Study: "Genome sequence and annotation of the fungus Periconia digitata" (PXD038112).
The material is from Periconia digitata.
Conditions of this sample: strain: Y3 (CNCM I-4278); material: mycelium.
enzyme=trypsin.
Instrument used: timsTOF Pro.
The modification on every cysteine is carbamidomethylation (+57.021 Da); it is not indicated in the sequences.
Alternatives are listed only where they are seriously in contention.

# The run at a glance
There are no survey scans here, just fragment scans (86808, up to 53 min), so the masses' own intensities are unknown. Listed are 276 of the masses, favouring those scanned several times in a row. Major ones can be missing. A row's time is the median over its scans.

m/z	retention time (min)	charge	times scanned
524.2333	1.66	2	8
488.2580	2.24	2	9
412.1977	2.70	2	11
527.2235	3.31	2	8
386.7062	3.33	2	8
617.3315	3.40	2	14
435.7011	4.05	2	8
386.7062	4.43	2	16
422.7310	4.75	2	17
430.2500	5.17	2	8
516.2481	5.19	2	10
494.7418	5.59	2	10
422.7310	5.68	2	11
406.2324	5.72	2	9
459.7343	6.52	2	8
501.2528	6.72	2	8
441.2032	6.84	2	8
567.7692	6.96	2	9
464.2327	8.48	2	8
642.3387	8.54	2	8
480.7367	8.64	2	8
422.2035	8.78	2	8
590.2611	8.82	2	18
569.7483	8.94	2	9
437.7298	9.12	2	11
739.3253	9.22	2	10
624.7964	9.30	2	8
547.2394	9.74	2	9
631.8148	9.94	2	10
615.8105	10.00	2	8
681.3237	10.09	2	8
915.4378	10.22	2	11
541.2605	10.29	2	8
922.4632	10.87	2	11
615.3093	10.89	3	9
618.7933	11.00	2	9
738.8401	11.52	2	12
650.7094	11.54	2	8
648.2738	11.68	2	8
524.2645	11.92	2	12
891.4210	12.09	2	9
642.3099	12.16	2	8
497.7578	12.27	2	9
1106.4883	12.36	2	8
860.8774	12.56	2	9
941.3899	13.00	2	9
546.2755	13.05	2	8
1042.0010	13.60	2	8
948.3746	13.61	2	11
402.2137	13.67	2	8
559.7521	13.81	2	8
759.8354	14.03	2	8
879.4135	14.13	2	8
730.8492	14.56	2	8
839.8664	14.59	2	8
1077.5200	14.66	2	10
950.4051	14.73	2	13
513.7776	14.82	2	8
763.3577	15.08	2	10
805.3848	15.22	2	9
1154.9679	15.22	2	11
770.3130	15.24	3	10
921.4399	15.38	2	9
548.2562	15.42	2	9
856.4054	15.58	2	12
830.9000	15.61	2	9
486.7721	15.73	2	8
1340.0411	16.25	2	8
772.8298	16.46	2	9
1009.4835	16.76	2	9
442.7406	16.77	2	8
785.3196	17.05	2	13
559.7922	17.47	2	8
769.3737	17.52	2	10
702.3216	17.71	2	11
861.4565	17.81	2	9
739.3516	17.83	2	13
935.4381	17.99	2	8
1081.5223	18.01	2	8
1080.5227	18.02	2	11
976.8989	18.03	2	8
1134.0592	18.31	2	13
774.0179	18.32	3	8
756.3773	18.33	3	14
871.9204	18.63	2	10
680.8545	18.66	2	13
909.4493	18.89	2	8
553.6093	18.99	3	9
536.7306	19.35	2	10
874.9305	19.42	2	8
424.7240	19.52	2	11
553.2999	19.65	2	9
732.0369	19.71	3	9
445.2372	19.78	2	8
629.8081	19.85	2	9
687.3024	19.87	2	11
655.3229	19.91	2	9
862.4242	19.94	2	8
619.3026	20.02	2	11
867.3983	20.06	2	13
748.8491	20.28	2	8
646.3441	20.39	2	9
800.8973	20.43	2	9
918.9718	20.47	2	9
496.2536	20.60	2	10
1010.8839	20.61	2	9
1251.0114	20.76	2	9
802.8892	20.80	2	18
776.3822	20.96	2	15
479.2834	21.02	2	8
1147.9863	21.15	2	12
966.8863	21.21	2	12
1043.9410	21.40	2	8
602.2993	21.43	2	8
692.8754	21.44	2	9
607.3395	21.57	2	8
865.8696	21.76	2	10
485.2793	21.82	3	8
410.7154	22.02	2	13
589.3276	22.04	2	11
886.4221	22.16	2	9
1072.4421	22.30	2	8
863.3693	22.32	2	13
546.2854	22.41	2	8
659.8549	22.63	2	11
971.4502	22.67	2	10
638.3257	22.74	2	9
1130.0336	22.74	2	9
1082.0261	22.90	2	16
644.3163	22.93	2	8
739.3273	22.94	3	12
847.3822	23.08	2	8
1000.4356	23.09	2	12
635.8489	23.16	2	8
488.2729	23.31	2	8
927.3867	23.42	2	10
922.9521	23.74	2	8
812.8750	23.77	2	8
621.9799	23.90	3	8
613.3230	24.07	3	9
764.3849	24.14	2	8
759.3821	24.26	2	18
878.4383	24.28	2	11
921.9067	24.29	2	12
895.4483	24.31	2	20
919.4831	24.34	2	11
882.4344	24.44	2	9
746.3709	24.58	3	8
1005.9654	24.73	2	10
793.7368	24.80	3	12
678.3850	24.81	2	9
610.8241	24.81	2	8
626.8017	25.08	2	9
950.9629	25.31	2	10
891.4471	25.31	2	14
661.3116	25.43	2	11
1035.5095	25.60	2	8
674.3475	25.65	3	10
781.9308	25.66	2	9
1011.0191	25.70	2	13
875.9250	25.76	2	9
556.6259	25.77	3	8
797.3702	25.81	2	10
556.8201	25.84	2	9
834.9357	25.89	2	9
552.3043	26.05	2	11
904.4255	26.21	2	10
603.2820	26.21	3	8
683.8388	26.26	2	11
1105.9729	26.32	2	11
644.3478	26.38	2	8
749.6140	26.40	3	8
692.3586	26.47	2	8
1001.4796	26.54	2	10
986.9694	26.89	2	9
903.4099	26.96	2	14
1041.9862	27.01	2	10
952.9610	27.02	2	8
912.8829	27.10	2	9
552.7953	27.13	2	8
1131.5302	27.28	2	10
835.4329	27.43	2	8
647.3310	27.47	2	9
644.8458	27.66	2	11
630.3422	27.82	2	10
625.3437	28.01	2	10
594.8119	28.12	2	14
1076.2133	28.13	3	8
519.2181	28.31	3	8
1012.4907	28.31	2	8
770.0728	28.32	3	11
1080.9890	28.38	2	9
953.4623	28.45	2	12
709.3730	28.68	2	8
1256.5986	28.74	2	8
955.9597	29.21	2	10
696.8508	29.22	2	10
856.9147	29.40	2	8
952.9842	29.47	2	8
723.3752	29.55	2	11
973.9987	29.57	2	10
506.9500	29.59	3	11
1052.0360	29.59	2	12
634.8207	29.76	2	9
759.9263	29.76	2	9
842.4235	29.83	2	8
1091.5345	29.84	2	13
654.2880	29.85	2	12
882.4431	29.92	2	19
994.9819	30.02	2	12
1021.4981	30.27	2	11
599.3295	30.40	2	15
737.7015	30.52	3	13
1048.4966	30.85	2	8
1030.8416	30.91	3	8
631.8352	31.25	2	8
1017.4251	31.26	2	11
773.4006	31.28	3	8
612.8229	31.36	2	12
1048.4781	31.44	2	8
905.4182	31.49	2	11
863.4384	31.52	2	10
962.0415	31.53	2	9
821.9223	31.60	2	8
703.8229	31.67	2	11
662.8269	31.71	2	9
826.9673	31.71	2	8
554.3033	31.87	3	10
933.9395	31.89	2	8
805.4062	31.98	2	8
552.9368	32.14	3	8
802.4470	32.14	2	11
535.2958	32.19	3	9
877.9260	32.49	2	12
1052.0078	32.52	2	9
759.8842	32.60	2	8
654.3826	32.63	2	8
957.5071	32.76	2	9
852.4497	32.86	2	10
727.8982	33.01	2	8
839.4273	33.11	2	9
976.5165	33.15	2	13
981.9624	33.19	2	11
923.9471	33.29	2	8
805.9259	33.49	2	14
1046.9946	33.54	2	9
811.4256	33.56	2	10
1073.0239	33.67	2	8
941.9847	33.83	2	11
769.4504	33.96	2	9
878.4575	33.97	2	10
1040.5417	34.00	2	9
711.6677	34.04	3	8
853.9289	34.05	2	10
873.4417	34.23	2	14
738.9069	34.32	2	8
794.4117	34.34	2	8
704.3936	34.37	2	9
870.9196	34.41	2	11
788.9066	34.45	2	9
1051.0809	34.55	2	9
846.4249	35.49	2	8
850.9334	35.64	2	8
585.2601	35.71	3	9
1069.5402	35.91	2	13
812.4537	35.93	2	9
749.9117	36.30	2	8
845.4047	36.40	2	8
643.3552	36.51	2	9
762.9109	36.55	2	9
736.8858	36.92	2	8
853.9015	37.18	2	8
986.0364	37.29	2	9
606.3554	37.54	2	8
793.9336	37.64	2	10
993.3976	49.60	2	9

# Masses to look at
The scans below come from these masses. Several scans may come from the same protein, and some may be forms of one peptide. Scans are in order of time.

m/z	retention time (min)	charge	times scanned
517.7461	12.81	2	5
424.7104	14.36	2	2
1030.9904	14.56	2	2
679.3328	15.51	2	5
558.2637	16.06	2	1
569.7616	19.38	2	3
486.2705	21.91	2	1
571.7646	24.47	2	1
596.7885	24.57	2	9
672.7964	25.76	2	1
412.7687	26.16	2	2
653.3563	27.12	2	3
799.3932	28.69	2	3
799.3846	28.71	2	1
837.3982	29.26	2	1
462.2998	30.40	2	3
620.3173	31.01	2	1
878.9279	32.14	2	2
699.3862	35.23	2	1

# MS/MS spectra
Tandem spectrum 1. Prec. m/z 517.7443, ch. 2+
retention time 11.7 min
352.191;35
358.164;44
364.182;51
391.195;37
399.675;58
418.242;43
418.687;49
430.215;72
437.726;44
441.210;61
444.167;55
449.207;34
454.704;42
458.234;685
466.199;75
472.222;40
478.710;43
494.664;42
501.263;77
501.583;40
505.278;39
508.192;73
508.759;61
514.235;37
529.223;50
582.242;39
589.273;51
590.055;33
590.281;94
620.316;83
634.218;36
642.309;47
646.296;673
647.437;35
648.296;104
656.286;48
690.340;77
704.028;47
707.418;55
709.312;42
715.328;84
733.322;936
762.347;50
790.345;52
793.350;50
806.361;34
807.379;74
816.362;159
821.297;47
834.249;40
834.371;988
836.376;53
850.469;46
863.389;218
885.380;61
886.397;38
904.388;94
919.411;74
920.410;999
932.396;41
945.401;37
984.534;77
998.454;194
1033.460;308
First choice: LSTSGMPADR (very strong)
Ion assignments: y7-H2O++ at 358.164 | y4-NH3 at 441.210 | y4 at 458.234 | y5 at 589.273 | y6 at 646.296 | y7 at 733.322 | y8-H2O at 816.362 | y8 at 834.371 | y9-NH3 at 904.388

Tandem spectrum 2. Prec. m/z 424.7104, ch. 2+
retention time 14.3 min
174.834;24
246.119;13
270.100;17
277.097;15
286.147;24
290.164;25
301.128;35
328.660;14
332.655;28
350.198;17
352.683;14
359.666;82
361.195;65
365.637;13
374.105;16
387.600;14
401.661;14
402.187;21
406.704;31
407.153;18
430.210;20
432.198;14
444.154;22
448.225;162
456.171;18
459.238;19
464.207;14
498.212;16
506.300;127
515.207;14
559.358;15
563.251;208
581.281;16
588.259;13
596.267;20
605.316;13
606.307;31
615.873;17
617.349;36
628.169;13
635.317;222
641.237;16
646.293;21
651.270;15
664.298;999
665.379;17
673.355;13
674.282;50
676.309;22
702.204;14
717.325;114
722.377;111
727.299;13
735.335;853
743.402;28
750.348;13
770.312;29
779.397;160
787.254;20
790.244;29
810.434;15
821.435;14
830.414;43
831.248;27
First choice: LATDSWR (very strong)
Ion assignments: y5++ at 332.655 | y2 at 361.195 | y3 at 448.225 | y4 at 563.251 | y5-H2O at 646.293 | y5 at 664.298 | y6-H2O at 717.325 | y6 at 735.335

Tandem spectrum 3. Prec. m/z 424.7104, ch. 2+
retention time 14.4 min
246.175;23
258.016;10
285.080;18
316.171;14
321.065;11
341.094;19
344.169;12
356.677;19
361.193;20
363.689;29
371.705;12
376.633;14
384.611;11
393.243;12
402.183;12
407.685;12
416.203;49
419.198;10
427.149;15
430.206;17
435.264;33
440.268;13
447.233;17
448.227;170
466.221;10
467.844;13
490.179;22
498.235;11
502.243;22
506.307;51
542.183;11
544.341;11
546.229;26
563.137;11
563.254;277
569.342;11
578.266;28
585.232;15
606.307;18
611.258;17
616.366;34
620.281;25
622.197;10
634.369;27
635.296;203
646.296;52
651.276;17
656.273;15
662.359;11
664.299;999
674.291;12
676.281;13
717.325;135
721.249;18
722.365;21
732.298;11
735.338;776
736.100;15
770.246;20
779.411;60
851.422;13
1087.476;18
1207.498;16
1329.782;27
Same precursor as scan 2 and at about the same time. Shared peaks include scan 2's y2, y3, y4, y5 and y6.
First choice: LATDSWR (very strong)
Ion assignments: y2-NH3 at 344.169 | y2 at 361.193 | precursor-NH3++ at 416.203 | y3 at 448.227 | y4-NH3 at 546.229 | y4 at 563.254 | y5-H2O at 646.296 | y5 at 664.299 | y6-H2O at 717.325 | y6 at 735.338

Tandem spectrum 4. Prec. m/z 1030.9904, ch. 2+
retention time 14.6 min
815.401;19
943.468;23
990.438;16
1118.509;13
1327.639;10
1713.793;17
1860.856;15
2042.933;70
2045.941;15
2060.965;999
First choice: SLFEEQQQQQQQQQQR (strong)
Ion assignments: y6 at 815.401 | y7 at 943.468 | b8 at 990.438 | b9 at 1118.509 | y10 at 1327.639 | y13 at 1713.793 | y14 at 1860.856 | precursor at 2060.965

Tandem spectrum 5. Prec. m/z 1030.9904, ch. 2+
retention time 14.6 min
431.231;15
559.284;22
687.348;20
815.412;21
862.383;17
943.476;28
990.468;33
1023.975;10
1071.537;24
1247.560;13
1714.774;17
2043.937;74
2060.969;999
First choice: SLFEEQQQQQQQQQQR (strong)
Ion assignments: y3 at 431.231 | y4 at 559.284 | y5 at 687.348 | y6 at 815.412 | b7 at 862.383 | y7 at 943.476 | b8 at 990.468 | y8 at 1071.537 | precursor at 2060.969

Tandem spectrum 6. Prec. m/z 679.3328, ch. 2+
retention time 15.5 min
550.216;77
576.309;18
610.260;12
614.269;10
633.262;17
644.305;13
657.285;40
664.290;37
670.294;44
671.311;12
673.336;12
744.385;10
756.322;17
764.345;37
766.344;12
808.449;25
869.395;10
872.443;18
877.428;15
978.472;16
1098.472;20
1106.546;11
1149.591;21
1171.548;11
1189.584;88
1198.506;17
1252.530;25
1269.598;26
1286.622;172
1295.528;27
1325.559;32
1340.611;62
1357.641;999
First choice: HNEDSEVSILSK (weak)
Ion assignments: y10 at 1106.546

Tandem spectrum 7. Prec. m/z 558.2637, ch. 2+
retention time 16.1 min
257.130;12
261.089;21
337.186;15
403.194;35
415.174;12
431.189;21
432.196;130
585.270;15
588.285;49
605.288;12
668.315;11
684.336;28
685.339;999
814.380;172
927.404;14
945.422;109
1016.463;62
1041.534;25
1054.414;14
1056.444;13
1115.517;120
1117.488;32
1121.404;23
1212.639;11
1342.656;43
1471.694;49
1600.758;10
First choice: VAMEPGVPCR (very strong)
Ion assignments: int ME at 261.089 | y3-NH3 at 415.174 | b4 at 431.189 | y3 at 432.196 | b6 at 585.270 | y5 at 588.285 | y6-NH3 at 668.315 | b7 at 684.336 | y6 at 685.339 | y7 at 814.380 | y8-H2O at 927.404 | y8 at 945.422 | y9 at 1016.463 | precursor at 1115.517

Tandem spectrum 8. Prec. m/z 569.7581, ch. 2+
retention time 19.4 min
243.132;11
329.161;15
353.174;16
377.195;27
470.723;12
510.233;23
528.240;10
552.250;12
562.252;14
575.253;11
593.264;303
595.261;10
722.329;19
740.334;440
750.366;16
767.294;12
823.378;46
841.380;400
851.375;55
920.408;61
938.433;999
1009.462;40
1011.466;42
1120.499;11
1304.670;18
First choice: unknown

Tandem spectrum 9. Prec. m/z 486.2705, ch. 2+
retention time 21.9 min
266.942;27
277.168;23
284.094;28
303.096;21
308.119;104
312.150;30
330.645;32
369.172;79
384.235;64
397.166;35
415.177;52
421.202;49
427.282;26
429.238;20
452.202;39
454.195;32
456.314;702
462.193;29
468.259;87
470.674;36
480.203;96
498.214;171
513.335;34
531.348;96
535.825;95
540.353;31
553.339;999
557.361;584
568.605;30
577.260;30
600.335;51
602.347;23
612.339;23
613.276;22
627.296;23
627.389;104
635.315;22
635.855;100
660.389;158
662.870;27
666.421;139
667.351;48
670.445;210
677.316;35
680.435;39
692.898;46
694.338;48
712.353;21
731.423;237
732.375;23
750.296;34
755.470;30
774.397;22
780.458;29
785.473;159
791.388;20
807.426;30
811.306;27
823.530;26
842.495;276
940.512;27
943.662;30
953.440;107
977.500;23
First choice: EGDLTPVLK (very strong)
Ion assignments: y7-H2O++ at 384.235 | b4-H2O at 397.166 | b4 at 415.177 | y4 at 456.314 | b5-H2O at 498.214 | y5 at 557.361 | b6 at 613.276 | y6 at 670.445 | b7-H2O at 694.338 | b7 at 712.353 | y7 at 785.473 | b8-H2O at 807.426 | y8 at 842.495

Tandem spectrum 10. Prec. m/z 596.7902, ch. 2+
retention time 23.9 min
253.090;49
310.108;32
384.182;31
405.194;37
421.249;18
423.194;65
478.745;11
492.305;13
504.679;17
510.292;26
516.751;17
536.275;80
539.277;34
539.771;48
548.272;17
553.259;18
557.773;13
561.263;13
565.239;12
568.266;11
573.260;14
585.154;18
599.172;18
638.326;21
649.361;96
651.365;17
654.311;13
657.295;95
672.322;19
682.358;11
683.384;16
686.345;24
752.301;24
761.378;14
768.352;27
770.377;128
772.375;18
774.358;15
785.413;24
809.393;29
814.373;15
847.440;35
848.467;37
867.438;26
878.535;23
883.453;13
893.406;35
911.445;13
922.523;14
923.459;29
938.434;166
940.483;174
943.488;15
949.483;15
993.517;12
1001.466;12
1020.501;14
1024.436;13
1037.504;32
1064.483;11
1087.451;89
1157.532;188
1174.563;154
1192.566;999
First choice: DHGLLLCEVH (very strong)
Ion assignments: b2 at 253.090 | b3 at 310.108 | y3 at 384.182 | b7++ at 405.194 | int HGLL at 421.249 | b4 at 423.194 | b5 at 536.275 | y9++ at 539.277 | b6 at 649.361 | y5 at 657.295 | y6 at 770.377 | b7 at 809.393 | y7 at 883.453 | b8 at 938.434 | y8 at 940.483 | b9 at 1037.504 | precursor at 1192.566

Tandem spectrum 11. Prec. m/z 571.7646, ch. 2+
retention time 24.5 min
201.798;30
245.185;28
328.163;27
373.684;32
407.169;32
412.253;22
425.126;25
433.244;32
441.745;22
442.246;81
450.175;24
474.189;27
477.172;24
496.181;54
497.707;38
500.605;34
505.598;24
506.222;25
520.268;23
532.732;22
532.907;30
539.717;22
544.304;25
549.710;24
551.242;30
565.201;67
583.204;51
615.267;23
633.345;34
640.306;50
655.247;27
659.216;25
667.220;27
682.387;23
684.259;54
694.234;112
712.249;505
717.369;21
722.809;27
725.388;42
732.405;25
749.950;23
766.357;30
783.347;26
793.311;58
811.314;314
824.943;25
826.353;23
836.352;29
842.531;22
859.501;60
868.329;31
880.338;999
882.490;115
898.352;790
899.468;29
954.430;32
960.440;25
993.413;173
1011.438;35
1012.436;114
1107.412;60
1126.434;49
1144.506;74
First choice: HNEDSEVSIL (very strong)
Ion assignments: y2 at 245.185 | b4 at 496.181 | b9-NH3++ at 497.707 | b9++ at 506.222 | b5-H2O at 565.201 | b5 at 583.204 | a6 at 684.259 | b6-H2O at 694.234 | b6 at 712.249 | b7-H2O at 793.311 | b7 at 811.314 | b8-H2O at 880.338 | b8 at 898.352 | b9-H2O at 993.413 | b9 at 1011.438

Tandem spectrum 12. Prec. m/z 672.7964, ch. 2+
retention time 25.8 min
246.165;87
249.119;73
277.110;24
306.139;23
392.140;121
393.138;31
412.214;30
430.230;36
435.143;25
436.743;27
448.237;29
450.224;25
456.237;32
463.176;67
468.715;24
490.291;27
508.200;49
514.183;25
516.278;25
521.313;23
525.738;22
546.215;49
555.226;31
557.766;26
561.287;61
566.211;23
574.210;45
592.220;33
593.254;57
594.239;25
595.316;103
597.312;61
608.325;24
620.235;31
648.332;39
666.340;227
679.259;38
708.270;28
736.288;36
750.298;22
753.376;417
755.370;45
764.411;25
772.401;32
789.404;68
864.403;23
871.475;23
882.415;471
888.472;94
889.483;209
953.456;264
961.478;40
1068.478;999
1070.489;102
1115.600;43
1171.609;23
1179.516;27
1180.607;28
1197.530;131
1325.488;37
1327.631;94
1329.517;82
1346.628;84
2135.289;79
First choice: FEDAESAFSDVK (very strong)
Ion assignments: a2 at 249.119 | b3 at 392.140 | y4-H2O at 430.230 | y4 at 448.237 | b4 at 463.176 | y9-NH3++ at 468.715 | y10-H2O++ at 525.738 | b5-H2O at 574.210 | b5 at 592.220 | y5 at 595.316 | y6-H2O at 648.332 | y6 at 666.340 | b6 at 679.259 | b7 at 750.298 | y7 at 753.376 | y8-H2O at 864.403 | y8 at 882.415 | y9 at 953.456 | y10 at 1068.478 | y11-H2O at 1179.516 | y11 at 1197.530

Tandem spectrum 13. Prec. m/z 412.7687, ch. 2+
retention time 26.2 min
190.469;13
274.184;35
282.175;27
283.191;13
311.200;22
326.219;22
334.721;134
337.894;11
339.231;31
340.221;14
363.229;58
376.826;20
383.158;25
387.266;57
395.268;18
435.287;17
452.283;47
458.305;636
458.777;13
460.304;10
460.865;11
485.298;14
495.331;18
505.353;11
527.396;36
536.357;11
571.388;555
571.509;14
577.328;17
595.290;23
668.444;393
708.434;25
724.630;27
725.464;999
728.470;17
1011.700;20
First choice: VGPLALVR (very strong)
Ion assignments: y2 at 274.184 | y6-NH3++ at 326.219 | y6++ at 334.721 | y7++ at 363.229 | y3 at 387.266 | y4 at 458.305 | y5 at 571.388 | y6 at 668.444 | y7-NH3 at 708.434 | y7 at 725.464

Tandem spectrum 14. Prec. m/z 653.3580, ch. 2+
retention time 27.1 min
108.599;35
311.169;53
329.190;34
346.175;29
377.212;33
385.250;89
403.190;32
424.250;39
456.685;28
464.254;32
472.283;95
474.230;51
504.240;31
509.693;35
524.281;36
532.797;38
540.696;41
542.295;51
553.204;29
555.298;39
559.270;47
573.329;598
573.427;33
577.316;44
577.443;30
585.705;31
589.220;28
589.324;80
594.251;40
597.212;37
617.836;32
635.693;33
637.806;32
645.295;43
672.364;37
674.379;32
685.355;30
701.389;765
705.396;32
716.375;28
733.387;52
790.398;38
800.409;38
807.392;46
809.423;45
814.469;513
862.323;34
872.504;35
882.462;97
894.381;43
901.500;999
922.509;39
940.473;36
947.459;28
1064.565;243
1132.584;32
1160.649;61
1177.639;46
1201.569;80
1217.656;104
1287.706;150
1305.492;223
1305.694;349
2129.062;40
First choice: AGLYSIQTSPIR (very strong)
Ion assignments: y3 at 385.250 | y4 at 472.283 | b5-H2O at 474.230 | y9-NH3++ at 524.281 | y5 at 573.329 | y10++ at 589.324 | y11++ at 617.836 | y6 at 701.389 | b7 at 733.387 | y7 at 814.469 | y8 at 901.500 | y9 at 1064.565 | y10 at 1177.639 | y11-NH3 at 1217.656 | precursor at 1305.694

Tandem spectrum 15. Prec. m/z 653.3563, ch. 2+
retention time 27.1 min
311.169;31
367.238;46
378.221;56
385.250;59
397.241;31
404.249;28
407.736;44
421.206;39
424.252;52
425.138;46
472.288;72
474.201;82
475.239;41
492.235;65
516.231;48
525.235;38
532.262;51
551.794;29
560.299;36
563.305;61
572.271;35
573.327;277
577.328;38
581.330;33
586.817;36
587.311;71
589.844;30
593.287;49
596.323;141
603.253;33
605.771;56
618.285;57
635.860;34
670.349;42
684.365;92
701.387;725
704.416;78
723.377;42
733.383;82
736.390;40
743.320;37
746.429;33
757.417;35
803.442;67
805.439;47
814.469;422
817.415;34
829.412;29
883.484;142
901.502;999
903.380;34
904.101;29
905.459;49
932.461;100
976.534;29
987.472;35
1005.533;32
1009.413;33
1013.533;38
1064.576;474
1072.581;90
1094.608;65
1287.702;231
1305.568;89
The same precursor as scan 14 and at about the same time. Shared peaks include that scan's b7, y3, y4, y5, y6, y7, y8 and y9.
First choice: AGLYSIQTSPIR (very strong)
Ion assignments: y3 at 385.250 | y7++ at 407.736 | int GLYS at 421.206 | y4 at 472.288 | b5 at 492.235 | y5 at 573.327 | b6-H2O at 587.311 | y6-NH3 at 684.365 | y6 at 701.387 | b7 at 733.383 | y7 at 814.469 | b8-NH3 at 817.415 | y8-H2O at 883.484 | y8 at 901.502 | y9 at 1064.576

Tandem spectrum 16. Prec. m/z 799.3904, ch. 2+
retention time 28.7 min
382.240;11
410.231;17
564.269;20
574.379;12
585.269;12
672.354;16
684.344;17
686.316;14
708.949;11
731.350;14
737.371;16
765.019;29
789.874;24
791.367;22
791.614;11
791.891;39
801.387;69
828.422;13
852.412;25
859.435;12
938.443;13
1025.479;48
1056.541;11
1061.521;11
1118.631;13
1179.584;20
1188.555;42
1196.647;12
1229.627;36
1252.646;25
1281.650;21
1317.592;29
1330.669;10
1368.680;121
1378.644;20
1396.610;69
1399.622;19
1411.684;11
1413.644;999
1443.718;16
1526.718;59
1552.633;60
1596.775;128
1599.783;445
First choice: ALPQYSSNFNAMVR (strong)
Ion assignments: a4 at 382.240 | b4 at 410.231 | y6 at 737.371 | y8 at 938.443 | y9 at 1025.479 | y10 at 1188.555 | y12-NH3 at 1396.610 | y12 at 1413.644 | y13 at 1526.718

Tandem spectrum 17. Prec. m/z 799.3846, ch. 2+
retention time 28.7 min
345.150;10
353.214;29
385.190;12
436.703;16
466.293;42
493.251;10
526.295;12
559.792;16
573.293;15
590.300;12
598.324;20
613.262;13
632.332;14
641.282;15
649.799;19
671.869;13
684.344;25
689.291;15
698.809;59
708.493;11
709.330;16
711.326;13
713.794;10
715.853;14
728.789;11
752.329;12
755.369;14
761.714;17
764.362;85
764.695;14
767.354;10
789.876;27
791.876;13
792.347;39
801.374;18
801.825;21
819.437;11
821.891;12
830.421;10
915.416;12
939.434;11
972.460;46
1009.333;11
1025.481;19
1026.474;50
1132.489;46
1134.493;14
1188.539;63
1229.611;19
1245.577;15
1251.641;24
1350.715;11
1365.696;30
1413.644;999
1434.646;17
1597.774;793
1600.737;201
First choice: none found

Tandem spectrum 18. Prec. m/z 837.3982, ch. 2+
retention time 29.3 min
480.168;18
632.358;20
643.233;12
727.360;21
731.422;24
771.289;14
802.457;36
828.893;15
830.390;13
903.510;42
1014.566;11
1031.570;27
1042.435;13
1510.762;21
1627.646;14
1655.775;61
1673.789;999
First choice: YGSGDYQTAVDLVASK (very strong)
Ion assignments: b5 at 480.168 | y6 at 632.358 | b6 at 643.233 | y14++ at 727.360 | y7 at 731.422 | b7 at 771.289 | y8 at 802.457 | precursor-NH3++ at 828.893 | y9 at 903.510 | y10 at 1031.570 | b10 at 1042.435 | precursor at 1673.789

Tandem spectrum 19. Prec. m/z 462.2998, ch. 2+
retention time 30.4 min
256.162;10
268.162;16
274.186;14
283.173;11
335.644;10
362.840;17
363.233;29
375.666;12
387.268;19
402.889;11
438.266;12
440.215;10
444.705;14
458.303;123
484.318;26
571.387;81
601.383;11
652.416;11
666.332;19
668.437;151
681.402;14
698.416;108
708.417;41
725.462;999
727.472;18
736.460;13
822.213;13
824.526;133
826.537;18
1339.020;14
Compared with scan 13, the neutral mass is about 99.06 Da heavier. Recurring here: scan 13's y2, y3, y4, y5, y6, y7 and y7++.
First choice: VVGPLALVR (very strong)
Ion assignments: b3 at 256.162 | int GPL at 268.162 | y2 at 274.186 | y7++ at 363.233 | y3 at 387.268 | y4 at 458.303 | y5 at 571.387 | y6 at 668.437 | y7 at 725.462 | y8 at 824.526

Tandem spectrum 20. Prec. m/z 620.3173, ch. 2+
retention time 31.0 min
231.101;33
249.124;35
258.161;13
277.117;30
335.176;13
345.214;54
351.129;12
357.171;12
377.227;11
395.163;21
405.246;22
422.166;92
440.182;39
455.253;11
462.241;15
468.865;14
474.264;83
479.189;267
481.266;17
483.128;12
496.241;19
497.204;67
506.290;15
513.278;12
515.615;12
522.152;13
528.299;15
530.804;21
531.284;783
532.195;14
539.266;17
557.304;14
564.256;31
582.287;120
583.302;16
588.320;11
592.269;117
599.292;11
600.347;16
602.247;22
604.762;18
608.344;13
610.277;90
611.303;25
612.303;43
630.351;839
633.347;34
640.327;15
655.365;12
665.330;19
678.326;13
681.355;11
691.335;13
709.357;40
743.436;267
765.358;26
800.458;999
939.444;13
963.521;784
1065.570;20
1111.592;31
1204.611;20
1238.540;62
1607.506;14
First choice: EFYGLVGEAVR (very strong)
Ion assignments: a2 at 249.124 | b2 at 277.117 | b3-H2O at 422.166 | b3 at 440.182 | y4 at 474.264 | b4-H2O at 479.189 | b4 at 497.204 | y5-H2O at 513.278 | y5 at 531.284 | a5 at 582.287 | b5-H2O at 592.269 | b5 at 610.277 | precursor-H2O++ at 611.303 | y6 at 630.351 | a6 at 681.355 | b6-H2O at 691.335 | b6 at 709.357 | y7 at 743.436 | y8 at 800.458 | y9 at 963.521

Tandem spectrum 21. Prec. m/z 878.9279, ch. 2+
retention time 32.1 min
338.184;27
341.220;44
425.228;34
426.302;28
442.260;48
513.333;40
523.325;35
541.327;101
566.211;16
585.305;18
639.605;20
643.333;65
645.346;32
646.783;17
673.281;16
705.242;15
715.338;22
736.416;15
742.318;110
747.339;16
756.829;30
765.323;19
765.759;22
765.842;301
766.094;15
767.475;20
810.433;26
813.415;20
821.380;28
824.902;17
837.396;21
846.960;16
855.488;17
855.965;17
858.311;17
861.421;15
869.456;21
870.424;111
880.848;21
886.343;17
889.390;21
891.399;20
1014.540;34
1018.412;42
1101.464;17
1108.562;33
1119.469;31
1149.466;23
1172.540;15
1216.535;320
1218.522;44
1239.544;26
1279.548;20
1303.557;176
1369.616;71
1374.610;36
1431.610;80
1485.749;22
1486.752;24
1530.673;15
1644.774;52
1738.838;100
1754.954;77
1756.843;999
First choice: ILVGASPTEFGEMSYR (very strong)
Ion assignments: y2 at 338.184 | a6 at 513.333 | b6-H2O at 523.325 | b6 at 541.327 | y6 at 742.318 | y14-H2O++ at 756.829 | y14++ at 765.842 | precursor-NH3++ at 870.424 | y7 at 889.390 | y8 at 1018.412 | y9-H2O at 1101.464 | y9 at 1119.469 | y10 at 1216.535 | y11 at 1303.557 | y12 at 1374.610 | y13 at 1431.610 | y14 at 1530.673 | precursor at 1756.843

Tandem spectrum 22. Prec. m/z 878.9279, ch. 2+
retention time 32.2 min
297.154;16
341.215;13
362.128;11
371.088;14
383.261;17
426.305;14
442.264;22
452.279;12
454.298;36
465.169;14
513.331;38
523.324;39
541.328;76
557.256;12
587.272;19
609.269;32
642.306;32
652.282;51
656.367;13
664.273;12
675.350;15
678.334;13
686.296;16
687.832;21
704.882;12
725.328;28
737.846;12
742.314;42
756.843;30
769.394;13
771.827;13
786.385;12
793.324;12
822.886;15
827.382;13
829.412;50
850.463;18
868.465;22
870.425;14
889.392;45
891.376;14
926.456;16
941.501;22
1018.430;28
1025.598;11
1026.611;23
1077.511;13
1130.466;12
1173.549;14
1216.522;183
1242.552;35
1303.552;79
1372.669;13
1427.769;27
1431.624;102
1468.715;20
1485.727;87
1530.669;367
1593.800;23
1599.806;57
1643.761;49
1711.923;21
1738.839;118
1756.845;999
Same precursor as scan 21 and at about the same time. Shared peaks include that scan's b6, y6, y7, y8, y10, y11, y13 and y14.
First choice: ILVGASPTEFGEMSYR (very strong)
Ion assignments: int LVGA at 341.215 | b4 at 383.261 | a5 at 426.305 | b5 at 454.298 | b6-H2O at 523.324 | b6 at 541.328 | y11++ at 652.282 | y6 at 742.314 | y14-H2O++ at 756.843 | b9-H2O at 850.463 | b9 at 868.465 | precursor-NH3++ at 870.425 | y7 at 889.392 | y8 at 1018.430 | y10 at 1216.522 | y11 at 1303.552 | y13 at 1431.624 | y14 at 1530.669 | y15 at 1643.761 | precursor at 1756.845

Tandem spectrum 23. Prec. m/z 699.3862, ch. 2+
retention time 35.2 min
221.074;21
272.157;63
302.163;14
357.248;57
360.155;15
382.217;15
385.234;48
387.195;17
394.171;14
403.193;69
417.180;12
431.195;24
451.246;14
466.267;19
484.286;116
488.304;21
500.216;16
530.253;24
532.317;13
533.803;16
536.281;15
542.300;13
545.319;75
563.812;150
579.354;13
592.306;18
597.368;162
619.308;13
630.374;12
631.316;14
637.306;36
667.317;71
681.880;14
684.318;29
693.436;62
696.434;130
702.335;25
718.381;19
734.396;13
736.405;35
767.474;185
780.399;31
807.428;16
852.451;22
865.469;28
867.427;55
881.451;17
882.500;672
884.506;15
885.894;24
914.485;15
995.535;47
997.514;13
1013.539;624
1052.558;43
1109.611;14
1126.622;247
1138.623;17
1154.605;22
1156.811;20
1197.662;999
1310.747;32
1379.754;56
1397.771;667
First choice: SIALMDAVLHTVK (very strong)
Ion assignments: b3 at 272.157 | int LMD at 360.155 | int MDAV at 417.180 | int ALMD at 431.195 | y4-H2O at 466.267 | y4 at 484.286 | y10++ at 563.812 | y5-H2O at 579.354 | y5 at 597.368 | b6 at 631.316 | y6 at 696.434 | b7 at 702.335 | y7 at 767.474 | y8-NH3 at 865.469 | y8 at 882.500 | b9 at 914.485 | y9-H2O at 995.535 | y9 at 1013.539 | y10-NH3 at 1109.611 | y10 at 1126.622 | y11 at 1197.662 | y12 at 1310.747 | precursor at 1397.771

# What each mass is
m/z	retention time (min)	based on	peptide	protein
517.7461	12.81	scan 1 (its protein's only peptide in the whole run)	LSTSGMPADR	Uncharacterized protein (A0A9W4UMH5) (rests on one peptide)
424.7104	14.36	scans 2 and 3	LATDSWR	ATP synthase regulation protein NCA2 (A0A9W4URS3)
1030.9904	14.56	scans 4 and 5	SLFEEQQQQQQQQQQR	ATP synthase regulation protein NCA2 (A0A9W4URS3)
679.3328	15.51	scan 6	HNEDSEVSILSK (uncertain)	ATP synthase regulation protein NCA2 (A0A9W4URS3), if the peptide is right
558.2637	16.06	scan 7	VAMEPGVPCR	D-xylulose reductase (A0A9W4XPA7)
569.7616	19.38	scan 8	unassigned	-
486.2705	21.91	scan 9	EGDLTPVLK	ATP synthase regulation protein NCA2 (A0A9W4URS3)
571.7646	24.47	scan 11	HNEDSEVSIL	ATP synthase regulation protein NCA2 (A0A9W4URS3)
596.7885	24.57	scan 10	DHGLLLCEVH	ATP synthase regulation protein NCA2 (A0A9W4URS3)
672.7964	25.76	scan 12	FEDAESAFSDVK	D-xylulose reductase (A0A9W4XPA7)
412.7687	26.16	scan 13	VGPLALVR	ATP synthase regulation protein NCA2 (A0A9W4URS3)
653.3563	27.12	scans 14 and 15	AGLYSIQTSPIR	ATP synthase regulation protein NCA2 (A0A9W4URS3)
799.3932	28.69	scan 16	ALPQYSSNFNAMVR	ATP synthase regulation protein NCA2 (A0A9W4URS3)
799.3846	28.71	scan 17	unassigned	-
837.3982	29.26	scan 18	YGSGDYQTAVDLVASK	D-xylulose reductase (A0A9W4XPA7)
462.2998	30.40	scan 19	VVGPLALVR	ATP synthase regulation protein NCA2 (A0A9W4URS3)
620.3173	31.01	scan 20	EFYGLVGEAVR	ATP synthase regulation protein NCA2 (A0A9W4URS3)
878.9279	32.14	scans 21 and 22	ILVGASPTEFGEMSYR	ATP synthase regulation protein NCA2 (A0A9W4URS3)
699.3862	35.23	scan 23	SIALMDAVLHTVK	ATP synthase regulation protein NCA2 (A0A9W4URS3)

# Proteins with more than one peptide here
- Scans 2, 3, 4, 5, 9, 10, 11, 13, 14, 15, 16, 19, 20, 21, 22 and 23: 12 peptides of ATP synthase regulation protein NCA2 (PDIGIT_LOCUS13843, A0A9W4URS3). These scans cover residues 97-112, 178-189, 208-225, 236-244, 306-318, 371-384, 452-461, 505-513 and 612-637 of its 689 residues. Scan 6 may belong here too.
- Scans 7, 12 and 18: 3 peptides of D-xylulose reductase (PDIGIT_LOCUS12505, A0A9W4XPA7). These scans cover residues 129-138, 339-354 and 368-379 of its 410 residues.